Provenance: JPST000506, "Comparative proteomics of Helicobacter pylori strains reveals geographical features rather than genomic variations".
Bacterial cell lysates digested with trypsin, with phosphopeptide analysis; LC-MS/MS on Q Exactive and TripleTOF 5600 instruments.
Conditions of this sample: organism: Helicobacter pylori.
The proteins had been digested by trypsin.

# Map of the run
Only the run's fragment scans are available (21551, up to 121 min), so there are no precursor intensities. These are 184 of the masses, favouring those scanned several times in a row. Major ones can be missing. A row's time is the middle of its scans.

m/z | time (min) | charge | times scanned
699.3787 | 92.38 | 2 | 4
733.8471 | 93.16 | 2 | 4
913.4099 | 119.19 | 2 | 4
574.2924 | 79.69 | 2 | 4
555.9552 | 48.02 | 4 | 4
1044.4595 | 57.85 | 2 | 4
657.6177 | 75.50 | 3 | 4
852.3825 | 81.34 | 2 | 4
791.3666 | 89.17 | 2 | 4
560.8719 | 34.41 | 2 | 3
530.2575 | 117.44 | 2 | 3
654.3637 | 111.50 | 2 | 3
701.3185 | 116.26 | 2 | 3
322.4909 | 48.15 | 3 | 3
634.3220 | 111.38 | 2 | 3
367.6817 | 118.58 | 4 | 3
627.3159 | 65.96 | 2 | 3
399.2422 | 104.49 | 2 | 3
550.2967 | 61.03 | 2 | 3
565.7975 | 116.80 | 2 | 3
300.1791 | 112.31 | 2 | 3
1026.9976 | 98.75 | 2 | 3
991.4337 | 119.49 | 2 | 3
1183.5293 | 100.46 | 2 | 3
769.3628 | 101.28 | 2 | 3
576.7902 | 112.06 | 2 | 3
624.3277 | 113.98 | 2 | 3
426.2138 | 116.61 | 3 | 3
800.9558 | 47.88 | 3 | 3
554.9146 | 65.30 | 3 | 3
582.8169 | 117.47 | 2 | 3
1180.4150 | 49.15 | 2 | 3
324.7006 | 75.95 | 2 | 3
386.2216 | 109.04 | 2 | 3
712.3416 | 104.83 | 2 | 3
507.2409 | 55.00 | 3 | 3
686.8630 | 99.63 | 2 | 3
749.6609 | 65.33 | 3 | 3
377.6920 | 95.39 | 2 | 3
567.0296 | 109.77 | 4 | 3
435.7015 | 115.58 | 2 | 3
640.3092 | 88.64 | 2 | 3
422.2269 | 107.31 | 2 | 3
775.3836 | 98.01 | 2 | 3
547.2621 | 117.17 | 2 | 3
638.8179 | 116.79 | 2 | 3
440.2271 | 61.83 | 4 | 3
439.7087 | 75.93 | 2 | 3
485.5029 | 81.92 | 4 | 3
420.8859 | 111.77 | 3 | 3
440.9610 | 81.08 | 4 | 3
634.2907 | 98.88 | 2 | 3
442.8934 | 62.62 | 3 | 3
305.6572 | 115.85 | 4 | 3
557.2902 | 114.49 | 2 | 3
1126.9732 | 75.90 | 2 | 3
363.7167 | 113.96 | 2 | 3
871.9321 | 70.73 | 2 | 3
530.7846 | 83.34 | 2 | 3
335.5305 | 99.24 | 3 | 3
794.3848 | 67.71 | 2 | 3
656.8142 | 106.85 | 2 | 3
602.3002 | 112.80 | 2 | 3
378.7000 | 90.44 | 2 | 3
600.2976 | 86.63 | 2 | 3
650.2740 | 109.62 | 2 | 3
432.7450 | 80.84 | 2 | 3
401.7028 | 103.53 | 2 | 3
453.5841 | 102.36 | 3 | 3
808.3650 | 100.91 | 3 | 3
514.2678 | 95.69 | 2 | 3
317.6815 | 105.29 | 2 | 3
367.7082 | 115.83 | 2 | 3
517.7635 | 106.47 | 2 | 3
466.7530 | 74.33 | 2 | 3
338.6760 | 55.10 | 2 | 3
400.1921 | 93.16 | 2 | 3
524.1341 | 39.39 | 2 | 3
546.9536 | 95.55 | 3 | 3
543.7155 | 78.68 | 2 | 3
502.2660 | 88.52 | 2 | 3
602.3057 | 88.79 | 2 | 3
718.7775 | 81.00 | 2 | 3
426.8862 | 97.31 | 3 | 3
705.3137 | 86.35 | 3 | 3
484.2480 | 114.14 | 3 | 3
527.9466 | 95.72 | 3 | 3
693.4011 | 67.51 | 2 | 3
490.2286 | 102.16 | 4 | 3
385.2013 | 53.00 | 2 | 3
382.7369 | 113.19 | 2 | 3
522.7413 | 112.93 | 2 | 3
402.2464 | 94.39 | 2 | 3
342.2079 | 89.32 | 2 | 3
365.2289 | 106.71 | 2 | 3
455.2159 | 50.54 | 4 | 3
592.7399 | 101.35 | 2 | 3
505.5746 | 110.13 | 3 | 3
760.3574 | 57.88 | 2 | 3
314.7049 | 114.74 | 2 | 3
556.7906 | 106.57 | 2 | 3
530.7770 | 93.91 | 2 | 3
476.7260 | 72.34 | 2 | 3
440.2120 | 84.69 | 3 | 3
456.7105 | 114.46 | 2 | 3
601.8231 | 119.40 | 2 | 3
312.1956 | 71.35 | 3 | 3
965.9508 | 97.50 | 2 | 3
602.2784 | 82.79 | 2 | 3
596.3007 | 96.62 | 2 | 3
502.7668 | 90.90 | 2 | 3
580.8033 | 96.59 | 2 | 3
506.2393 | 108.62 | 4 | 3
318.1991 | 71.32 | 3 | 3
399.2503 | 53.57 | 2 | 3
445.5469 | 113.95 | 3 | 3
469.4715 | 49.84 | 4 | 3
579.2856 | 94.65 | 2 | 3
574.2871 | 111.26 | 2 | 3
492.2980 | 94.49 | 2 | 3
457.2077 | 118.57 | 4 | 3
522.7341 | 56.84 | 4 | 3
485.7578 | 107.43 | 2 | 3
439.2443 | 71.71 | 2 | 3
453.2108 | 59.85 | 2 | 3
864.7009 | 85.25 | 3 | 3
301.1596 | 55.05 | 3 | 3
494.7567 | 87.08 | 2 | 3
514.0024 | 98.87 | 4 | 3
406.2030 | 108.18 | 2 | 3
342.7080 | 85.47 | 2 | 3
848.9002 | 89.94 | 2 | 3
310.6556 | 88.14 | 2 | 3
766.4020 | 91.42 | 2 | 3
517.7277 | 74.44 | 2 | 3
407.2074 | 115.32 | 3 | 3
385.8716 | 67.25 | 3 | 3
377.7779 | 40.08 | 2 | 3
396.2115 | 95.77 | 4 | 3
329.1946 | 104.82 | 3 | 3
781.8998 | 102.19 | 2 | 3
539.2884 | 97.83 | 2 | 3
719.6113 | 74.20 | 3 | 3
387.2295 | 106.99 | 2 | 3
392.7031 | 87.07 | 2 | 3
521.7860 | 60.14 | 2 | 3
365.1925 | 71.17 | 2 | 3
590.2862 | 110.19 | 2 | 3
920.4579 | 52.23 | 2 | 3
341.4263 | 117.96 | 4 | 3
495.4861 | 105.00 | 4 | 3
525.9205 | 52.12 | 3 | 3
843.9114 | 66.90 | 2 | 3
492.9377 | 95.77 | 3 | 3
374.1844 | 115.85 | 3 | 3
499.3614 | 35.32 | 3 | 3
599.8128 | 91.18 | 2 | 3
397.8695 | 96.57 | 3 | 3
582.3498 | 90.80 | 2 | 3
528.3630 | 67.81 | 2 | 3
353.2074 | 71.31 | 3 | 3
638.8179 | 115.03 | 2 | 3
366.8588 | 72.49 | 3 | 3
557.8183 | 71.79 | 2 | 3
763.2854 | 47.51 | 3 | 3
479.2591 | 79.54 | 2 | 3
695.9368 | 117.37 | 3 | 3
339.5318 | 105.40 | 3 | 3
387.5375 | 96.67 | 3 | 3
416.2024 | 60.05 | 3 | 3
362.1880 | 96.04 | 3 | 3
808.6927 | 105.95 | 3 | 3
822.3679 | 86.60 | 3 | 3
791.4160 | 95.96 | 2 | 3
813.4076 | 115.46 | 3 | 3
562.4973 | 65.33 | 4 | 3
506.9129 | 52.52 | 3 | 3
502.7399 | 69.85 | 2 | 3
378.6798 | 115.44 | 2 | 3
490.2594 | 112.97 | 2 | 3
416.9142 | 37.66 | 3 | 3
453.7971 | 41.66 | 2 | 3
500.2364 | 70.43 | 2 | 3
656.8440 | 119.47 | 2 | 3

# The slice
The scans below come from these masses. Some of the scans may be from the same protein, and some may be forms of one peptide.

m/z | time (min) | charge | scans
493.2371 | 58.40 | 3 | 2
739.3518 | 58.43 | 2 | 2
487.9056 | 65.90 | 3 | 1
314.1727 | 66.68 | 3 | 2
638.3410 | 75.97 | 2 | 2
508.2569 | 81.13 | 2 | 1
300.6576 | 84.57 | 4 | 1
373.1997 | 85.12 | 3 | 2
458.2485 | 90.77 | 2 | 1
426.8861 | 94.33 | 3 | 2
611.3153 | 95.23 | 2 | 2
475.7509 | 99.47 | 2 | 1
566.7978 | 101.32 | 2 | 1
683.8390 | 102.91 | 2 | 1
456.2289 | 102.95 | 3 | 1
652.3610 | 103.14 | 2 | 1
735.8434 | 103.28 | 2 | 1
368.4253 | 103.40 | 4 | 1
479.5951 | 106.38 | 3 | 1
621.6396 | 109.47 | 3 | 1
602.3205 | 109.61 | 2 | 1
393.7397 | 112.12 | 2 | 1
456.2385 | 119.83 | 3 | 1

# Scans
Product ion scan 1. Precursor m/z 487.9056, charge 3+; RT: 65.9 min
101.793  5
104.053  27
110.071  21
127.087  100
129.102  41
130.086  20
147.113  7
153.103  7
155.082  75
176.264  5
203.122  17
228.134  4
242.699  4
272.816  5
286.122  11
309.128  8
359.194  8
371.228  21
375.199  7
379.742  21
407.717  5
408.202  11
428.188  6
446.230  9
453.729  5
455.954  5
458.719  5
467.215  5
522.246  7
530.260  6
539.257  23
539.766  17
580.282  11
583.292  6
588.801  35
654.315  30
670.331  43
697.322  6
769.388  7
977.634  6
Likeliest peptide: GPMVGNHVSHANNK (confidence 0.99)
Protein: Large ribosomal subunit protein bL28 (rpmB, A0A086RV70)
Matched peaks: [(104.053, "imm(M)"), (110.071, "imm(H)"), (127.087, "a2"), (129.102, "y1-H2O"), (130.086, "y1-NH3"), (147.113, "y1"), (155.082, "b2"), (286.122, "b3"), (309.128, "internal GNH"), (375.199, "y3"), (446.230, "y4"), (453.729, "y8^2"), (530.260, "y10-H2O^2"), (539.257, "y10^2"), (580.282, "y11-NH3^2"), (583.292, "y5"), (588.801, "y11^2"), (654.315, "y12^2"), (670.331, "y6"), (769.388, "y7")]

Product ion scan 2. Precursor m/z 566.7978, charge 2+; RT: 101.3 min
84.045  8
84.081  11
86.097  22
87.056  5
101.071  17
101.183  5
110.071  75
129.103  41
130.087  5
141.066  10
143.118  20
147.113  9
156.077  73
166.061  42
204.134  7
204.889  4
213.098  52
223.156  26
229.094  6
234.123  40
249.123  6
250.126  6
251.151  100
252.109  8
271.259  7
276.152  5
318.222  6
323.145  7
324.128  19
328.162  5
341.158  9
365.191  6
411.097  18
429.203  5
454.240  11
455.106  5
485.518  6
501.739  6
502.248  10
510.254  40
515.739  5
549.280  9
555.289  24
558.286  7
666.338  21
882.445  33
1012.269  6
Likeliest peptide: LHNNVTLQGH (confidence 0.99)
Protein: Acyl-[acyl-carrier-protein]--UDP-N-acetylglucosamine O-acyltransferase (lpxA, O25927)
Matched peaks: [(84.045, "imm(Q-NH3)"), (86.097, "imm(L/I)"), (87.056, "imm(N)"), (101.071, "imm(Q)"), (110.071, "imm(H)"), (156.077, "y1"), (213.098, "y2"), (223.156, "a2"), (229.094, "internal NN"), (251.151, "b2"), (252.109, "internal HN"), (323.145, "y3-H2O"), (324.128, "y3-NH3"), (328.162, "internal NNV"), (341.158, "y3"), (365.191, "b3"), (454.240, "y4"), (501.739, "y9-NH3^2"), (510.254, "y9^2"), (555.289, "y5"), (558.286, "precursor-NH3^2"), (882.445, "y8")]

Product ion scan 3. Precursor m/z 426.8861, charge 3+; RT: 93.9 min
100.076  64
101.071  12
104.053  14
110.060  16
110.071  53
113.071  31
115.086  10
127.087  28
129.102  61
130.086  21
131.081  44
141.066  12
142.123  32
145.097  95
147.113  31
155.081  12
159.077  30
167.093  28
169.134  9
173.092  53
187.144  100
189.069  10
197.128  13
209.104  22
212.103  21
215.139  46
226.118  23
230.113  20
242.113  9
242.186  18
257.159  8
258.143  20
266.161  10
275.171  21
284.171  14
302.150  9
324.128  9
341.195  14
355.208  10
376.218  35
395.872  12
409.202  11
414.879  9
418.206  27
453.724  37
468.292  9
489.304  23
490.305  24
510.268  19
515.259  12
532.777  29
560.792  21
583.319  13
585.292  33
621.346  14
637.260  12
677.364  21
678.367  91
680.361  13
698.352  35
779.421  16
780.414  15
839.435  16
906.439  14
Likeliest peptide: GTTIAHDIE[+57.0215]HK (confidence 0.60); else GTTIAHDIEH[+57.0215]K (confidence 0.10)
Protein: Small ribosomal subunit protein uS5 (rpsE, P66572), if the peptide is right
Matched peaks for the first candidate: [(110.071, "imm(H)"), (129.102, "y1-H2O"), (130.086, "y1-NH3"), (131.081, "a2"), (141.066, "b2-H2O"), (147.113, "y1"), (159.077, "b2"), (242.113, "b3-H2O"), (266.161, "y2-H2O"), (284.171, "y2"), (324.128, "internal AHD"), (409.202, "y6-H2O^2"), (418.206, "y6^2"), (453.724, "y7^2"), (510.268, "y8^2"), (560.792, "y9^2"), (583.319, "y4"), (698.352, "y5"), (906.439, "y7")]

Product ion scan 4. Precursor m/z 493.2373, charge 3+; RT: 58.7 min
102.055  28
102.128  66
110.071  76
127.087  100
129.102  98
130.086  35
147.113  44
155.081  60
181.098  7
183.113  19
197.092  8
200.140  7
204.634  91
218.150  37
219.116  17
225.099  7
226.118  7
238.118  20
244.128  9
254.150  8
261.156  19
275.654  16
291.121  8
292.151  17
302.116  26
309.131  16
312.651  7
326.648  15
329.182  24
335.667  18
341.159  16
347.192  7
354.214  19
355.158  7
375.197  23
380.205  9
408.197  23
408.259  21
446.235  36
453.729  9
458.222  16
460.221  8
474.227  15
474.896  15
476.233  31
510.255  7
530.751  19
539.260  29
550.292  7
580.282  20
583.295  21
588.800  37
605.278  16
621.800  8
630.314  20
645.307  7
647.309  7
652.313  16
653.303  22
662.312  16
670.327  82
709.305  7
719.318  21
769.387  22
Compared with scan 1, this peptide measures about 16.00 Da heavier. Recurring here: that scan's y3, y4, y5, y6, y7, y8^2, y10^2 and y11^2. Moved by the same mass, divided by the ion's charge: that scan's b3 to 302.116, y12^2 to 662.312.
Likeliest peptide: GPM[+15.9949]VGNHVSHANNK (confidence 0.99)
Protein: Large ribosomal subunit protein bL28 (rpmB, A0A086RV70)
Matched peaks: [(110.071, "imm(H)"), (127.087, "a2"), (129.102, "y1-H2O"), (130.086, "y1-NH3"), (147.113, "y1"), (155.081, "b2"), (225.099, "internal SH"), (238.118, "b3-CH4SO"), (244.128, "y2-NH3"), (261.156, "y2"), (292.151, "y5^2"), (302.116, "b3"), (309.131, "internal GNH"), (335.667, "y6^2"), (355.158, "b7^2"), (375.197, "y3"), (408.197, "internal VGNH"), (446.235, "y4"), (453.729, "y8^2"), (474.227, "y13^3"), (530.751, "y10-NH3^2"), (539.260, "y10^2"), (580.282, "y11-NH3^2"), (583.295, "y5"), (588.800, "y11^2"), (630.314, "y12-CH4SO^2"), (645.307, "b7-CH4SO"), (652.313, "y6-H2O"), (653.303, "y6-NH3"), (662.312, "y12^2"), (670.327, "y6"), (709.305, "b7"), (769.387, "y7")]

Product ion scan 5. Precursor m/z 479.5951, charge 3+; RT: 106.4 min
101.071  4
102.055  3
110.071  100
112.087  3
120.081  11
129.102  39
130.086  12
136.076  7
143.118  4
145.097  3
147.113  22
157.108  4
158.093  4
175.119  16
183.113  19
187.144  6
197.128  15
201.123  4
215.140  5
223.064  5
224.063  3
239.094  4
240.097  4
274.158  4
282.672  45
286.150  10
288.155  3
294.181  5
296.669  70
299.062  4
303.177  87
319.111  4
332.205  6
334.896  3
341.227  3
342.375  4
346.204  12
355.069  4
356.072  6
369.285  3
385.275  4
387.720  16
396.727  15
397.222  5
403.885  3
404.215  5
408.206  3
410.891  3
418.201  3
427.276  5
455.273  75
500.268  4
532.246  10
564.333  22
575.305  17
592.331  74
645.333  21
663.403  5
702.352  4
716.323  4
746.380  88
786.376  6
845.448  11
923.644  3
Likeliest peptide: RALNHVTINDQR (confidence 0.99)
Protein: Lipid A 1-phosphatase (lpxE, O24866)
Matched peaks: [(101.071, "imm(Q)"), (110.071, "imm(H)"), (112.087, "imm(R-NH3)"), (157.108, "y1-H2O"), (158.093, "y1-NH3"), (175.119, "y1"), (183.113, "internal VT-H2O"), (187.144, "internal TI-CO"), (197.128, "internal TI-H2O"), (201.123, "internal VT"), (215.140, "internal TI"), (286.150, "y2-NH3"), (288.155, "b5-NH3^2"), (296.669, "b5^2"), (303.177, "y2"), (341.227, "b3"), (346.204, "b6^2"), (387.720, "b7-H2O^2"), (396.727, "b7^2"), (403.885, "y10^3"), (418.201, "y3"), (427.276, "a4"), (455.273, "b4"), (532.246, "y4"), (564.333, "a5"), (575.305, "b5-NH3"), (592.331, "b5"), (645.333, "y5"), (746.380, "y6"), (845.448, "y7")]

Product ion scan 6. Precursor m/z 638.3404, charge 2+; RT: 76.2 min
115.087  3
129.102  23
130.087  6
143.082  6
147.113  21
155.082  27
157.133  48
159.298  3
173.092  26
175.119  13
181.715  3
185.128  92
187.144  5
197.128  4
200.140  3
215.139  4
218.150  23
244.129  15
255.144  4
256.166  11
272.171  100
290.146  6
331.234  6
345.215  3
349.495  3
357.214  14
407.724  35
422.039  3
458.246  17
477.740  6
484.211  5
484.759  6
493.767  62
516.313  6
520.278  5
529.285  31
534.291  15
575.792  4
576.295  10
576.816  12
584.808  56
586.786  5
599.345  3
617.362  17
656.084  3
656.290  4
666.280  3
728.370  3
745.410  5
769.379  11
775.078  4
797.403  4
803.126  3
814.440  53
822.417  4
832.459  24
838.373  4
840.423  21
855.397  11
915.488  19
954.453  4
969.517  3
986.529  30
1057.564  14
Likeliest peptide: IAQMSQTNALAK (confidence 0.99)
Protein: a variant or close relative of Aconitate hydratase B (acnB, Q9ZL64)
Matched peaks: [(129.102, "y1-H2O"), (130.087, "y1-NH3"), (147.113, "y1"), (157.133, "a2"), (185.128, "b2"), (200.140, "y2-H2O"), (218.150, "y2"), (256.166, "internal ALA"), (331.234, "y3"), (407.724, "y8-H2O^2"), (516.313, "y5"), (599.345, "y6-H2O"), (617.362, "y6"), (814.440, "y8-H2O"), (832.459, "y8")]

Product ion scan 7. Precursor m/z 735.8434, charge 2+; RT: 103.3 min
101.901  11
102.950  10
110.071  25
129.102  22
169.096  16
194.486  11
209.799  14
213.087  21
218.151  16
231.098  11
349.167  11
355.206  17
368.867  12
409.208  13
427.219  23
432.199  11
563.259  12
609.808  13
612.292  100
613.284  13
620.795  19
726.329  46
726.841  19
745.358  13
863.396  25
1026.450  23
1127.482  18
Likeliest peptide: ETITYHNPC[+57.0215]HAK (confidence 0.99)
Protein: Glycolate oxidase iron-sulfur subunit (ECC12_03865, A0A438PU46)
Matched peaks: [(110.071, "imm(H)"), (129.102, "y1-H2O"), (213.087, "b2-H2O"), (218.151, "y2"), (231.098, "b2"), (355.206, "y3"), (427.219, "b4-H2O"), (432.199, "y7^2"), (612.292, "y5"), (620.795, "y10^2"), (726.329, "y6"), (726.841, "precursor-H2O^2"), (745.358, "b6"), (863.396, "y7"), (1026.450, "y8")]

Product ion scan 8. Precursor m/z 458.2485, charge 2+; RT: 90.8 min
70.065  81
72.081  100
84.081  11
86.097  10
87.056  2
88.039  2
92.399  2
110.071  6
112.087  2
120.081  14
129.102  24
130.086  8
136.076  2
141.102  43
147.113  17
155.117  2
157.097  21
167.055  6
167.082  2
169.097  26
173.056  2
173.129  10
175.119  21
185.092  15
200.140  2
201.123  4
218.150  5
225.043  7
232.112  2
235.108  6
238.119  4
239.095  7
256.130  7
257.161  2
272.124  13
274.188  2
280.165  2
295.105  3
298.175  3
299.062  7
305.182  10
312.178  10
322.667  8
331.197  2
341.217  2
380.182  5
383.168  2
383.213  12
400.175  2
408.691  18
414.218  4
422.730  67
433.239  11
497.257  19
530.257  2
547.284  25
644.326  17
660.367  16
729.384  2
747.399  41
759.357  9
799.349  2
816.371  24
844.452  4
Likeliest peptide: APSLNGASAK (confidence 0.99)
Protein: Glutamyl-tRNA(Gln) amidotransferase subunit A (gatA, P56114)
Matched peaks: [(70.065, "imm(P)"), (84.081, "imm(K-NH3)"), (86.097, "imm(L/I)"), (87.056, "imm(N)"), (129.102, "y1-H2O"), (130.086, "y1-NH3"), (141.102, "a2"), (147.113, "y1"), (167.082, "internal PS-H2O"), (169.097, "b2"), (185.092, "internal PS"), (200.140, "y2-H2O"), (201.123, "y2-NH3"), (218.150, "y2"), (238.119, "b3-H2O"), (256.130, "b3"), (280.165, "internal PSL-H2O"), (298.175, "internal PSL"), (305.182, "y3"), (414.218, "y9-NH3^2"), (422.730, "y9^2"), (433.239, "y5"), (530.257, "y6-NH3"), (547.284, "y6"), (660.367, "y7"), (729.384, "y8-H2O"), (747.399, "y8"), (844.452, "y9")]
Looks chimeric with: VGDFNAHR/2 at m/z 458.23, with b2 157.097, y1 175.119, b3 272.124, y2 312.178, y3 383.213, y4 497.257, y5 644.326, y6 759.357, y7 816.371

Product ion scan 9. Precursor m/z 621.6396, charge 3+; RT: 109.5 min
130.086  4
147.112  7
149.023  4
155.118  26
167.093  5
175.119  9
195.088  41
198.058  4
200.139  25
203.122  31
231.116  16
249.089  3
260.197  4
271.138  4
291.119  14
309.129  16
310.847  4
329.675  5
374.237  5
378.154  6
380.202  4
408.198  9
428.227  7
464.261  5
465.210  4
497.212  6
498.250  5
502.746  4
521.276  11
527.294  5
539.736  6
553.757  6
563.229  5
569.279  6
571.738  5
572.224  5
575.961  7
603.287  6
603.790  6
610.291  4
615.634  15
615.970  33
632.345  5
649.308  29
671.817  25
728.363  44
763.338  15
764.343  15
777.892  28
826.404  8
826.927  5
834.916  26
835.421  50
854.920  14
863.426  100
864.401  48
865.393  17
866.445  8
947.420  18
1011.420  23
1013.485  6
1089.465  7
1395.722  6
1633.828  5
Likeliest peptide: HGNVIHVGERDC[+57.0215]SVQR (confidence 0.99)
Protein: Biotin carboxylase (EGW01_02270, A0A3N5DD14)
Matched peaks: [(167.093, "a2"), (175.119, "y1"), (195.088, "b2"), (271.138, "internal GNV"), (291.119, "b3-H2O"), (309.129, "b3"), (329.675, "b6^2"), (380.202, "a4"), (408.198, "b4"), (464.261, "internal NVIH"), (521.276, "b5"), (553.757, "y9^2"), (603.287, "y10^2"), (603.790, "y10^2 isotope"), (615.634, "precursor-H2O^3"), (615.970, "precursor-NH3^3"), (649.308, "y5"), (671.817, "y11^2"), (728.363, "y12^2"), (764.343, "y6"), (777.892, "y13^2"), (826.404, "y14-NH3^2"), (834.916, "y14^2"), (835.421, "y14^2 isotope"), (854.920, "y15-NH3^2"), (863.426, "y15^2"), (1089.465, "y9-NH3")]

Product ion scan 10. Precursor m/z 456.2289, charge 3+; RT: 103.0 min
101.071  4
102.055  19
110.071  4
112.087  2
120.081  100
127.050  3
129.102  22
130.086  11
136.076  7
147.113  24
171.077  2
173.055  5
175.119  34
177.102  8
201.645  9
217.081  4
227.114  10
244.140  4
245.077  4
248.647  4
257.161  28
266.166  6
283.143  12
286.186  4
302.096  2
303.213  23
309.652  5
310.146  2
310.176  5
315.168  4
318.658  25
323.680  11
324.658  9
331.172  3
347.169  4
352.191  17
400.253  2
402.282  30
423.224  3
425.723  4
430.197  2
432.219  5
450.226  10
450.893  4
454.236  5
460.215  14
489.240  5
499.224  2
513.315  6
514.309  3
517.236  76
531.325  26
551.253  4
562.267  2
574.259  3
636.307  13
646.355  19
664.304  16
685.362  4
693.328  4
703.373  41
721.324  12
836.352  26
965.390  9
Likeliest peptide: SRSEGFGDEVKR (confidence 0.99)
Protein: Glutamyl-tRNA(Gln) amidotransferase subunit A (gatA, P56114)
Matched peaks: [(102.055, "imm(E)"), (112.087, "imm(R-NH3)"), (120.081, "imm(F)"), (173.055, "internal GD"), (175.119, "y1"), (201.645, "y3^2"), (217.081, "internal SE"), (227.114, "b2-NH3"), (244.140, "b2"), (245.077, "internal DE"), (257.161, "y4-H2O^2"), (266.166, "y4^2"), (286.186, "y2-NH3"), (302.096, "internal GDE"), (303.213, "y2"), (315.168, "y5-NH3^2"), (323.680, "y5^2"), (331.172, "b3"), (352.191, "y6^2"), (402.282, "y3"), (425.723, "y7^2"), (432.219, "a4"), (450.226, "precursor-H2O^3"), (454.236, "y8^2"), (460.215, "b4"), (489.240, "a5"), (499.224, "b5-H2O"), (513.315, "y4-H2O"), (517.236, "b5"), (531.325, "y4"), (562.267, "y10^2"), (636.307, "a6"), (646.355, "y5"), (664.304, "b6"), (685.362, "y6-H2O"), (693.328, "a7"), (703.373, "y6"), (721.324, "b7"), (836.352, "b8"), (965.390, "b9")]

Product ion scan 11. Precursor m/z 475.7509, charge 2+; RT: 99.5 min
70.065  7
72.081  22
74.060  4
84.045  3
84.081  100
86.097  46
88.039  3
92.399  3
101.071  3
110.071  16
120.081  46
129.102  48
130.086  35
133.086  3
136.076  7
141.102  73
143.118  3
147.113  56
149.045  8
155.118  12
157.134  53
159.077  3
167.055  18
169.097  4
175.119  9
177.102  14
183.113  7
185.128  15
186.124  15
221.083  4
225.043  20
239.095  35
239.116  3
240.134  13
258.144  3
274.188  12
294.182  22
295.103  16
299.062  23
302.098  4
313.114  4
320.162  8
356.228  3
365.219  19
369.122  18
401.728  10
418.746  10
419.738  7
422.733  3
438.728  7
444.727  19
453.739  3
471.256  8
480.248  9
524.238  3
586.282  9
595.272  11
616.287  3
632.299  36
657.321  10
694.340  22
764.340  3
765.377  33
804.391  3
Likeliest peptide: K[+57.0215]AVDDAFK (confidence 0.50); else [+57.0215]-KAVDDAFK (confidence 0.40)
Protein: Small ribosomal subunit protein uS5 (rpsE, P66572)
Matched peaks for the first candidate: [(72.081, "imm(V)"), (84.081, "imm(K-NH3)"), (88.039, "imm(D)"), (120.081, "imm(F)"), (129.102, "y1-H2O"), (130.086, "y1-NH3"), (147.113, "y1"), (240.134, "b2-NH3"), (294.182, "y2"), (302.098, "internal DDA"), (320.162, "b6-H2O^2"), (356.228, "b3"), (365.219, "y3"), (471.256, "b4"), (480.248, "y4"), (586.282, "b5"), (595.272, "y5"), (657.321, "b6"), (694.340, "y6"), (765.377, "y7"), (804.391, "b7")]

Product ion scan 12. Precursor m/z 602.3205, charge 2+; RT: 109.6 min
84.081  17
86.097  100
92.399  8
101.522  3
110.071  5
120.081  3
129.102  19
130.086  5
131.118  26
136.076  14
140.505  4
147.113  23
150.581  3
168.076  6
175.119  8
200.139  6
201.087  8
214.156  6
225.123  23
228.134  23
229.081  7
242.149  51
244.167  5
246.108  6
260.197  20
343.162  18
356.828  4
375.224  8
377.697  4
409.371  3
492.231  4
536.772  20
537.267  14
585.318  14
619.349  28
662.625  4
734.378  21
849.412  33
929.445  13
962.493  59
Likeliest peptide: IQLDDGTTK[+57.0215]R (confidence 0.70)
Protein: Large ribosomal subunit protein bL28 (rpmB, A0A086RV70), if the peptide is right
Matched peaks: [(86.097, "imm(L/I)"), (175.119, "y1"), (214.156, "a2"), (225.123, "b2-NH3"), (242.149, "b2"), (536.772, "y9-H2O^2"), (537.267, "y9-NH3^2"), (619.349, "y5"), (734.378, "y6"), (849.412, "y7"), (962.493, "y8")]

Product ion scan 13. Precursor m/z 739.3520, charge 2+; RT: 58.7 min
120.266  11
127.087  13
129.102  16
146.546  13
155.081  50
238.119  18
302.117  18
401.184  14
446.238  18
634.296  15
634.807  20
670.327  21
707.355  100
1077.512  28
The same neutral mass as scan 4, at another charge and at about the same time. Recurring here: that scan's b2, b3, y4 and y6.
Likeliest peptide: GPM[+15.9949]VGNHVSHANNK (confidence 0.90)
Protein: Large ribosomal subunit protein bL28 (rpmB, A0A086RV70)
Matched peaks: [(127.087, "a2"), (129.102, "y1-H2O"), (155.081, "b2"), (238.119, "b3-CH4SO"), (302.117, "b3"), (401.184, "b4"), (446.238, "y4"), (670.327, "y6"), (707.355, "precursor-CH4SO^2"), (1077.512, "y10")]

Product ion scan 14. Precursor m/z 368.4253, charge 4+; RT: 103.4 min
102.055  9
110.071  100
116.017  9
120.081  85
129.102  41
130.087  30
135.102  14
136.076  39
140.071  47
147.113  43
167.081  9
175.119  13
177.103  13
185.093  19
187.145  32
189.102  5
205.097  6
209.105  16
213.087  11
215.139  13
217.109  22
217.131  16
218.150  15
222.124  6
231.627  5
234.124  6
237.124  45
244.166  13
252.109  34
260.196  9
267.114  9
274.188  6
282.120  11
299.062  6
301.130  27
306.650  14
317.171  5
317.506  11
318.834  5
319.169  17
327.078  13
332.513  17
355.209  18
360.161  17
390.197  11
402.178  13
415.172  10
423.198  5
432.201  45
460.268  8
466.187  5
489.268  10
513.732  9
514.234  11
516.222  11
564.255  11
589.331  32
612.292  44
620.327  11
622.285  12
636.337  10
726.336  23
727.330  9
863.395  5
The same neutral mass as scan 7, at another charge and at about the same time. Shared peaks include scan 7's y2, y3, y5, y6, y7 and y7^2.
Likeliest peptide: ETITYHNPC[+57.0215]HAK (confidence 0.99)
Protein: Glycolate oxidase iron-sulfur subunit (ECC12_03865, A0A438PU46)
Matched peaks: [(102.055, "a1"), (110.071, "imm(H)"), (129.102, "y1-H2O"), (130.087, "y1-NH3"), (136.076, "imm(Y)"), (147.113, "y1"), (213.087, "b2-H2O"), (218.150, "y2"), (306.650, "y5^2"), (355.209, "y3"), (402.178, "internal TYH"), (415.172, "internal YHN"), (432.201, "y7^2"), (466.187, "internal PC[+57.0215]HA"), (513.732, "y8^2"), (514.234, "y8^2 isotope"), (516.222, "internal TYHN"), (564.255, "y9^2"), (612.292, "y5"), (726.336, "y6"), (863.395, "y7")]

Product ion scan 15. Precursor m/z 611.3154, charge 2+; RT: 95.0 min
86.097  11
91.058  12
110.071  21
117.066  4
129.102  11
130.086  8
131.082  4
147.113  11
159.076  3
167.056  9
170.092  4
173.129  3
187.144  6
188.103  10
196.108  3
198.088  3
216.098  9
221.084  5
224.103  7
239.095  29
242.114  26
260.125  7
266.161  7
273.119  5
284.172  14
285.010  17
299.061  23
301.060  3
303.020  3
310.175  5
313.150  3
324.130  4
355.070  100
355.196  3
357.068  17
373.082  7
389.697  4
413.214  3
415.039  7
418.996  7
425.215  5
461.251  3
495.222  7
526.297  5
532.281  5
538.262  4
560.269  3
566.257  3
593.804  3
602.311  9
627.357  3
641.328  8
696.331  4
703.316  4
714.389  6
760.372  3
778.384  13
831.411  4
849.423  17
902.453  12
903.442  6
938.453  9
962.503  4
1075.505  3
Likeliest peptide: GTTIAHDIEHK (confidence 0.99)
Protein: Small ribosomal subunit protein uS5 (rpsE, P66572)
Matched peaks: [(86.097, "imm(L/I)"), (110.071, "imm(H)"), (129.102, "y1-H2O"), (130.086, "y1-NH3"), (131.082, "a2"), (147.113, "y1"), (159.076, "b2"), (242.114, "b3-H2O"), (260.125, "b3"), (266.161, "y2-H2O"), (284.172, "y2"), (324.130, "internal AHD"), (355.196, "b4-H2O"), (389.697, "y6^2"), (413.214, "y3"), (425.215, "y7^2"), (495.222, "internal HDIE"), (526.297, "y4"), (532.281, "y9^2"), (538.262, "b10^2"), (602.311, "precursor-H2O^2"), (641.328, "y5"), (696.331, "b7"), (760.372, "y6-H2O"), (778.384, "y6"), (831.411, "y7-H2O"), (849.423, "y7"), (938.453, "b9"), (962.503, "y8")]

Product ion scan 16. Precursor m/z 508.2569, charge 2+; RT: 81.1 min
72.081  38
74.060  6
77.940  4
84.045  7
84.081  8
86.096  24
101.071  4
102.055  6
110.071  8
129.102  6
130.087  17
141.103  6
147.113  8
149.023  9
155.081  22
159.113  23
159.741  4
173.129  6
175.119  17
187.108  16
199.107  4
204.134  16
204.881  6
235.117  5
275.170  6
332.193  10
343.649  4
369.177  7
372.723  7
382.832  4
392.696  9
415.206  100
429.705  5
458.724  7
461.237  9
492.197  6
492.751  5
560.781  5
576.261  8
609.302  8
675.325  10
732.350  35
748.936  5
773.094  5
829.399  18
Likeliest peptide: VSPGVDE[+57.0215]GAK (confidence 0.55)
Protein: Aconitate hydratase B (acnB, Q9ZL64), if the peptide is right
Matched peaks: [(72.081, "imm(V)"), (84.081, "imm(K-NH3)"), (129.102, "y1-H2O"), (130.087, "y1-NH3"), (147.113, "y1"), (155.081, "internal PG"), (159.113, "a2"), (187.108, "b2"), (275.170, "y3"), (369.177, "internal PGVD"), (415.206, "y8^2"), (458.724, "y9^2"), (461.237, "y4"), (576.261, "y5"), (675.325, "y6"), (732.350, "y7"), (829.399, "y8")]

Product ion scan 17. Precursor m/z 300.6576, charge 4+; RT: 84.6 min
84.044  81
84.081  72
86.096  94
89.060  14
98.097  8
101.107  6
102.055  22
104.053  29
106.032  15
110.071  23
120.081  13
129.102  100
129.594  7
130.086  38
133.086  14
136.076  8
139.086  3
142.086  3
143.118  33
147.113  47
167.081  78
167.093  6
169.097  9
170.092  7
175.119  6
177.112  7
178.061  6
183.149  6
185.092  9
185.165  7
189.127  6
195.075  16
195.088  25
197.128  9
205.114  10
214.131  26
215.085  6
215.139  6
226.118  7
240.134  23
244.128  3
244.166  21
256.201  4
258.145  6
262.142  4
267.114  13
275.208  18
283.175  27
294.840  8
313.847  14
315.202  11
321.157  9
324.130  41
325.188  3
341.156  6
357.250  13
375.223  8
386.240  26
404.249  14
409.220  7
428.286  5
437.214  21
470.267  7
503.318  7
Likeliest peptide: EMGHEIVEKK (confidence 0.95)
Protein: Glutamyl-tRNA(Gln) amidotransferase subunit A (gatA, P56114)
Matched peaks: [(84.044, "imm(E-H2O)"), (84.081, "imm(K-NH3)"), (86.096, "imm(L/I)"), (101.107, "imm(K)"), (102.055, "a1"), (104.053, "imm(M)"), (110.071, "imm(H)"), (129.102, "y1-H2O"), (129.594, "y2-NH3^2"), (130.086, "y1-NH3"), (147.113, "y1"), (275.208, "y2"), (294.840, "y7^3"), (313.847, "y8^3"), (324.130, "internal GHE"), (386.240, "y3-H2O"), (404.249, "y3"), (437.214, "internal GHEI"), (470.267, "y8^2"), (503.318, "y4")]

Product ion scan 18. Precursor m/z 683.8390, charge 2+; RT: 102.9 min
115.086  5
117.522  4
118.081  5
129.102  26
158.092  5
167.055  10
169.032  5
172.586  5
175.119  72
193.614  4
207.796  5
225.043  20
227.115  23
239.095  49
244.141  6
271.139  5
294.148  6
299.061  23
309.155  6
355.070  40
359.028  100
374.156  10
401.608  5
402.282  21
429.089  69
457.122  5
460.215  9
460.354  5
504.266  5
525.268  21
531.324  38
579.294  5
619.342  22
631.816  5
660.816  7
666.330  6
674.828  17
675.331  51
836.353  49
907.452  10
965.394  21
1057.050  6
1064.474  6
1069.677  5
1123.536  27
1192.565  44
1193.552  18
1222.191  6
Same neutral mass as scan 10, in a different charge state and at about the same time. Shared peaks include that scan's b2, b4, b8, b9, y1, y3 and y4.
Likeliest peptide: SRSEGFGDEVKR (confidence 0.99)
Protein: Glutamyl-tRNA(Gln) amidotransferase subunit A (gatA, P56114)
Matched peaks: [(158.092, "y1-NH3"), (175.119, "y1"), (227.115, "b2-NH3"), (244.141, "b2"), (402.282, "y3"), (460.215, "b4"), (531.324, "y4"), (631.816, "y11-NH3^2"), (674.828, "precursor-H2O^2"), (675.331, "precursor-NH3^2"), (836.353, "b8"), (907.452, "y8"), (965.394, "b9"), (1064.474, "b10"), (1123.536, "y10"), (1192.565, "b11")]

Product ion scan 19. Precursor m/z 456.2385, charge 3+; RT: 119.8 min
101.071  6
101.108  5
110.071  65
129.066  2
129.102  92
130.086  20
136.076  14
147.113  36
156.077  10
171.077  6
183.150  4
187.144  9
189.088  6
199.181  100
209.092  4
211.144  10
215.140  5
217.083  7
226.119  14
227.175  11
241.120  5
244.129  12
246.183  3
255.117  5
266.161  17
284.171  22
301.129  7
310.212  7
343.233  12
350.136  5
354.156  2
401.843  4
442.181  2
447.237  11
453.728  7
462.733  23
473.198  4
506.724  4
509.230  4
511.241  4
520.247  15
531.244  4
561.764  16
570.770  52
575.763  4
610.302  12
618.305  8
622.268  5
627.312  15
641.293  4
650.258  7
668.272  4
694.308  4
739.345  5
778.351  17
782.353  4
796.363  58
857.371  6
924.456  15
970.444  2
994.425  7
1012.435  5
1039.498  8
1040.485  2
Likeliest peptide: IITDKGEYYHK (confidence 0.99)
Protein: Uncharacterized protein (AM496_04495, A0ABD4B5Y1)
Matched peaks: [(101.108, "imm(K)"), (110.071, "imm(H)"), (129.102, "y1-H2O"), (130.086, "y1-NH3"), (136.076, "imm(Y)"), (147.113, "y1"), (187.144, "internal IT-CO"), (189.088, "internal TD-CO"), (199.181, "a2"), (215.140, "internal IT"), (217.083, "internal TD"), (227.175, "b2"), (244.129, "internal DK"), (266.161, "y2-H2O"), (284.171, "y2"), (301.129, "internal YH"), (310.212, "b3-H2O"), (350.136, "internal GEY"), (447.237, "y3"), (453.728, "y7-H2O^2"), (462.733, "y7^2"), (511.241, "y8-H2O^2"), (520.247, "y8^2"), (561.764, "y9-H2O^2"), (570.770, "y9^2"), (610.302, "y4"), (618.305, "y10-H2O^2"), (627.312, "y10^2"), (739.345, "y5"), (778.351, "y6-H2O"), (796.363, "y6"), (924.456, "y7")]

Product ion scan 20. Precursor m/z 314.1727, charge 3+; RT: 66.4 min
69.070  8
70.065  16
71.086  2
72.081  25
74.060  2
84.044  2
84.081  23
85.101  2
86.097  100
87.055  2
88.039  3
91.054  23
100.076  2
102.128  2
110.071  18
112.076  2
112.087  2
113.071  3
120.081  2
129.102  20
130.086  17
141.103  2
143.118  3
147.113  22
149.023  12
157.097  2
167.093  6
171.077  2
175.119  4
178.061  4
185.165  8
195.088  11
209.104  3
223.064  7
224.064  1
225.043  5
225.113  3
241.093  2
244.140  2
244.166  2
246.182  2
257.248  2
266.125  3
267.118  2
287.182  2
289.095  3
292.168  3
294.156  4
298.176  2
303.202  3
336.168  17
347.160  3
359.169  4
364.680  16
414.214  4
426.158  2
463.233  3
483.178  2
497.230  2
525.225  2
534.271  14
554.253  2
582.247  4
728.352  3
Likeliest peptide: IVGHAC[+57.0215]GVK (confidence 0.99)
Protein: Aconitate hydratase B (acnB, Q9ZL64)
Matched peaks: [(72.081, "imm(V)"), (74.060, "y1^2"), (84.081, "imm(K-NH3)"), (86.097, "imm(L/I)"), (110.071, "imm(H)"), (129.102, "y1-H2O"), (130.086, "y1-NH3"), (147.113, "y1"), (157.097, "internal VG"), (167.093, "internal GH-CO"), (185.165, "a2"), (195.088, "internal GH"), (209.104, "internal HA"), (246.182, "y2"), (266.125, "internal GHA"), (289.095, "internal AC[+57.0215]G"), (294.156, "internal VGH"), (303.202, "y3"), (336.168, "y6^2"), (364.680, "y7^2"), (414.214, "y8^2"), (426.158, "internal GHAC[+57.0215]"), (463.233, "y4"), (534.271, "y5"), (728.352, "y7")]

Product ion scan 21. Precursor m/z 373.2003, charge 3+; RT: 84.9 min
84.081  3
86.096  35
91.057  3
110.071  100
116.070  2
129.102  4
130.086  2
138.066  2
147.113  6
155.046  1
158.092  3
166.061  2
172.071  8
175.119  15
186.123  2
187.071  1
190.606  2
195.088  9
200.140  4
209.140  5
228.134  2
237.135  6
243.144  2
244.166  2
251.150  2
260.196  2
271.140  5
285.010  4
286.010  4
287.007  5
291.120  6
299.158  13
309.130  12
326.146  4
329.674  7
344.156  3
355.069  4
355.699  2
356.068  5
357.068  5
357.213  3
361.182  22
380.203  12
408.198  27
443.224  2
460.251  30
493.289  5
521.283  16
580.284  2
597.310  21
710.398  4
Against scan 9, this peptide measures about 745.32 Da lighter. The peaks in common include that scan's b2, b3, b4, b5, b6^2 and y1. Moved by the same mass, divided by the ion's charge: that scan's y11^2 to 299.158 (y5^2 here), y12^2 to 355.699 (y6^2 here).
Likeliest peptide: HGNVIHVGER (confidence 0.99)
Protein: Biotin carboxylase (EGW01_02270, A0A3N5DD14)
Matched peaks: [(86.096, "imm(L/I)"), (110.071, "imm(H)"), (158.092, "y1-NH3"), (172.071, "internal GN"), (175.119, "y1"), (187.071, "internal GE"), (195.088, "b2"), (209.140, "internal HV-CO"), (237.135, "internal HV"), (251.150, "internal IH"), (271.140, "internal GNV"), (291.120, "b3-H2O"), (299.158, "y5^2"), (309.130, "b3"), (329.674, "b6^2"), (344.156, "y3-NH3"), (355.699, "y6^2"), (361.182, "y3"), (380.203, "a4"), (408.198, "b4"), (443.224, "y4-NH3"), (460.251, "y4"), (493.289, "a5"), (521.283, "b5"), (580.284, "y5-NH3"), (597.310, "y5"), (710.398, "y6")]

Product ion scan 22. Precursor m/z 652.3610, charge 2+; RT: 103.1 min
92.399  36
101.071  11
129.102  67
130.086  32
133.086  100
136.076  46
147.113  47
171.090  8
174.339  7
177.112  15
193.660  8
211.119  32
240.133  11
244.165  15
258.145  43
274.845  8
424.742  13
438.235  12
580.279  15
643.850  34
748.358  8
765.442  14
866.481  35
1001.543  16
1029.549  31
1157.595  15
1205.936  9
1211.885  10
Likeliest peptide: none found

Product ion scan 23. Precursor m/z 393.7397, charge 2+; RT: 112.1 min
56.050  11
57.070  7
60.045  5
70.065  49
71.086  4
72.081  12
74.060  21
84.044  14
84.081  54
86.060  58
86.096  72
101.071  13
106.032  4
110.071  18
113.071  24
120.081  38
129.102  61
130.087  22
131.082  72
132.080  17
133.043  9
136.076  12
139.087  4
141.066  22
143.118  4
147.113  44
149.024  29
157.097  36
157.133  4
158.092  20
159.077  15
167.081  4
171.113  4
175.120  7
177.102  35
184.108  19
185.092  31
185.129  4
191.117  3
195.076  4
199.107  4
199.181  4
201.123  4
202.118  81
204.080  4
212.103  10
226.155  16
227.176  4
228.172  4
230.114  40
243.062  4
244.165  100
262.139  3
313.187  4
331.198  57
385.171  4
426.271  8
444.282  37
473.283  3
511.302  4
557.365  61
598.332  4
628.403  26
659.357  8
Likeliest peptide: [+57.0215]-TAIISPK (confidence 0.85)
Protein: Acyl-[acyl-carrier-protein]--UDP-N-acetylglucosamine O-acyltransferase (lpxA, O25927)
Matched peaks: [(60.045, "imm(S)"), (70.065, "imm(P)"), (74.060, "imm(T)"), (84.081, "imm(K-NH3)"), (86.096, "imm(L/I)"), (129.102, "y1-H2O"), (130.087, "y1-NH3"), (131.082, "a1"), (147.113, "y1"), (157.097, "internal SP-CO"), (157.133, "internal AI-CO"), (159.077, "b1"), (167.081, "internal SP-H2O"), (185.092, "internal SP"), (185.129, "internal AI"), (199.181, "internal II-CO"), (201.123, "internal IS"), (202.118, "a2"), (212.103, "b2-H2O"), (226.155, "y2-H2O"), (227.176, "internal II"), (230.114, "b2"), (244.165, "y2"), (313.187, "y3-H2O"), (331.198, "y3"), (426.271, "y4-H2O"), (444.282, "y4"), (557.365, "y5"), (628.403, "y6")]

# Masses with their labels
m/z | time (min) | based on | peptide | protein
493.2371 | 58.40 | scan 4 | GPM[+15.9949]VGNHVSHANNK | rpmB
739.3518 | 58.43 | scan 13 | GPM[+15.9949]VGNHVSHANNK | rpmB
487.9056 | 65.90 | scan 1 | GPMVGNHVSHANNK | rpmB
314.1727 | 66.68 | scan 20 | IVGHAC[+57.0215]GVK | acnB
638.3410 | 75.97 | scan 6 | IAQMSQTNALAK | a variant or close relative of acnB
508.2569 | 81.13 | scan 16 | VSPGVDE[+57.0215]GAK (uncertain) | acnB, if the peptide is right
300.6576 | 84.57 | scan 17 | EMGHEIVEKK | gatA
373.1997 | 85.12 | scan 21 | HGNVIHVGER | Biotin carboxylase (A0A3N5DD14)
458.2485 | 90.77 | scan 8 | APSLNGASAK | gatA
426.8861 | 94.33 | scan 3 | GTTIAHDIE[+57.0215]HK (uncertain) | rpsE, if the peptide is right
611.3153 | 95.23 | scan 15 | GTTIAHDIEHK | rpsE
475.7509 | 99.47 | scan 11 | K[+57.0215]AVDDAFK (site uncertain) | rpsE
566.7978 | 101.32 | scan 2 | LHNNVTLQGH | lpxA
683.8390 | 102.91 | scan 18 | SRSEGFGDEVKR | gatA
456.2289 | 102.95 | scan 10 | SRSEGFGDEVKR | gatA
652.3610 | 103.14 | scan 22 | unknown | -
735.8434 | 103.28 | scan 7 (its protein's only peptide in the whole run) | ETITYHNPC[+57.0215]HAK | Glycolate oxidase iron-sulfur subunit (A0A438PU46) (rests on one peptide)
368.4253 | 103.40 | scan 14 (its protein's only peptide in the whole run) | ETITYHNPC[+57.0215]HAK | Glycolate oxidase iron-sulfur subunit (A0A438PU46) (rests on one peptide)
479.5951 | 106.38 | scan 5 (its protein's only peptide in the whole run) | RALNHVTINDQR | lpxE (rests on one peptide)
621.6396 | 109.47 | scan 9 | HGNVIHVGERDC[+57.0215]SVQR | Biotin carboxylase (A0A3N5DD14)
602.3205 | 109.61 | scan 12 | IQLDDGTTK[+57.0215]R (uncertain) | rpmB, if the peptide is right
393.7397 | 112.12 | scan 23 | [+57.0215]-TAIISPK | lpxA
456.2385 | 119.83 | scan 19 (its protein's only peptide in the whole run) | IITDKGEYYHK | Uncharacterized protein (A0ABD4B5Y1) (rests on one peptide)

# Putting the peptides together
- Scans 2 and 23: 2 peptides of Acyl-[acyl-carrier-protein]--UDP-N-acetylglucosamine O-acyltransferase (lpxA, O25927). These scans cover residues 7-13 and 40-49 of its 270 residues.
- Scans 6 and 20: 2 peptides of Aconitate hydratase B (acnB, Q9ZL64) or of its close relatives. Scan 16 may belong here too.
- Scans 8, 10, 17 and 18: 3 peptides of Glutamyl-tRNA(Gln) amidotransferase subunit A (gatA, P56114). These scans cover residues 37-46, 261-270 and 318-329 of its 453 residues.
- Scans 9 and 21: 2 peptides of Biotin carboxylase (EGW01_02270, A0A3N5DD14). These scans cover residues 232-247 of its 458 residues.
- Scans 11 and 15: 2 peptides of Small ribosomal subunit protein uS5 (rpsE, P66572). These scans cover residues 60-67 and 76-86 of its 147 residues. Scan 3 may belong here too.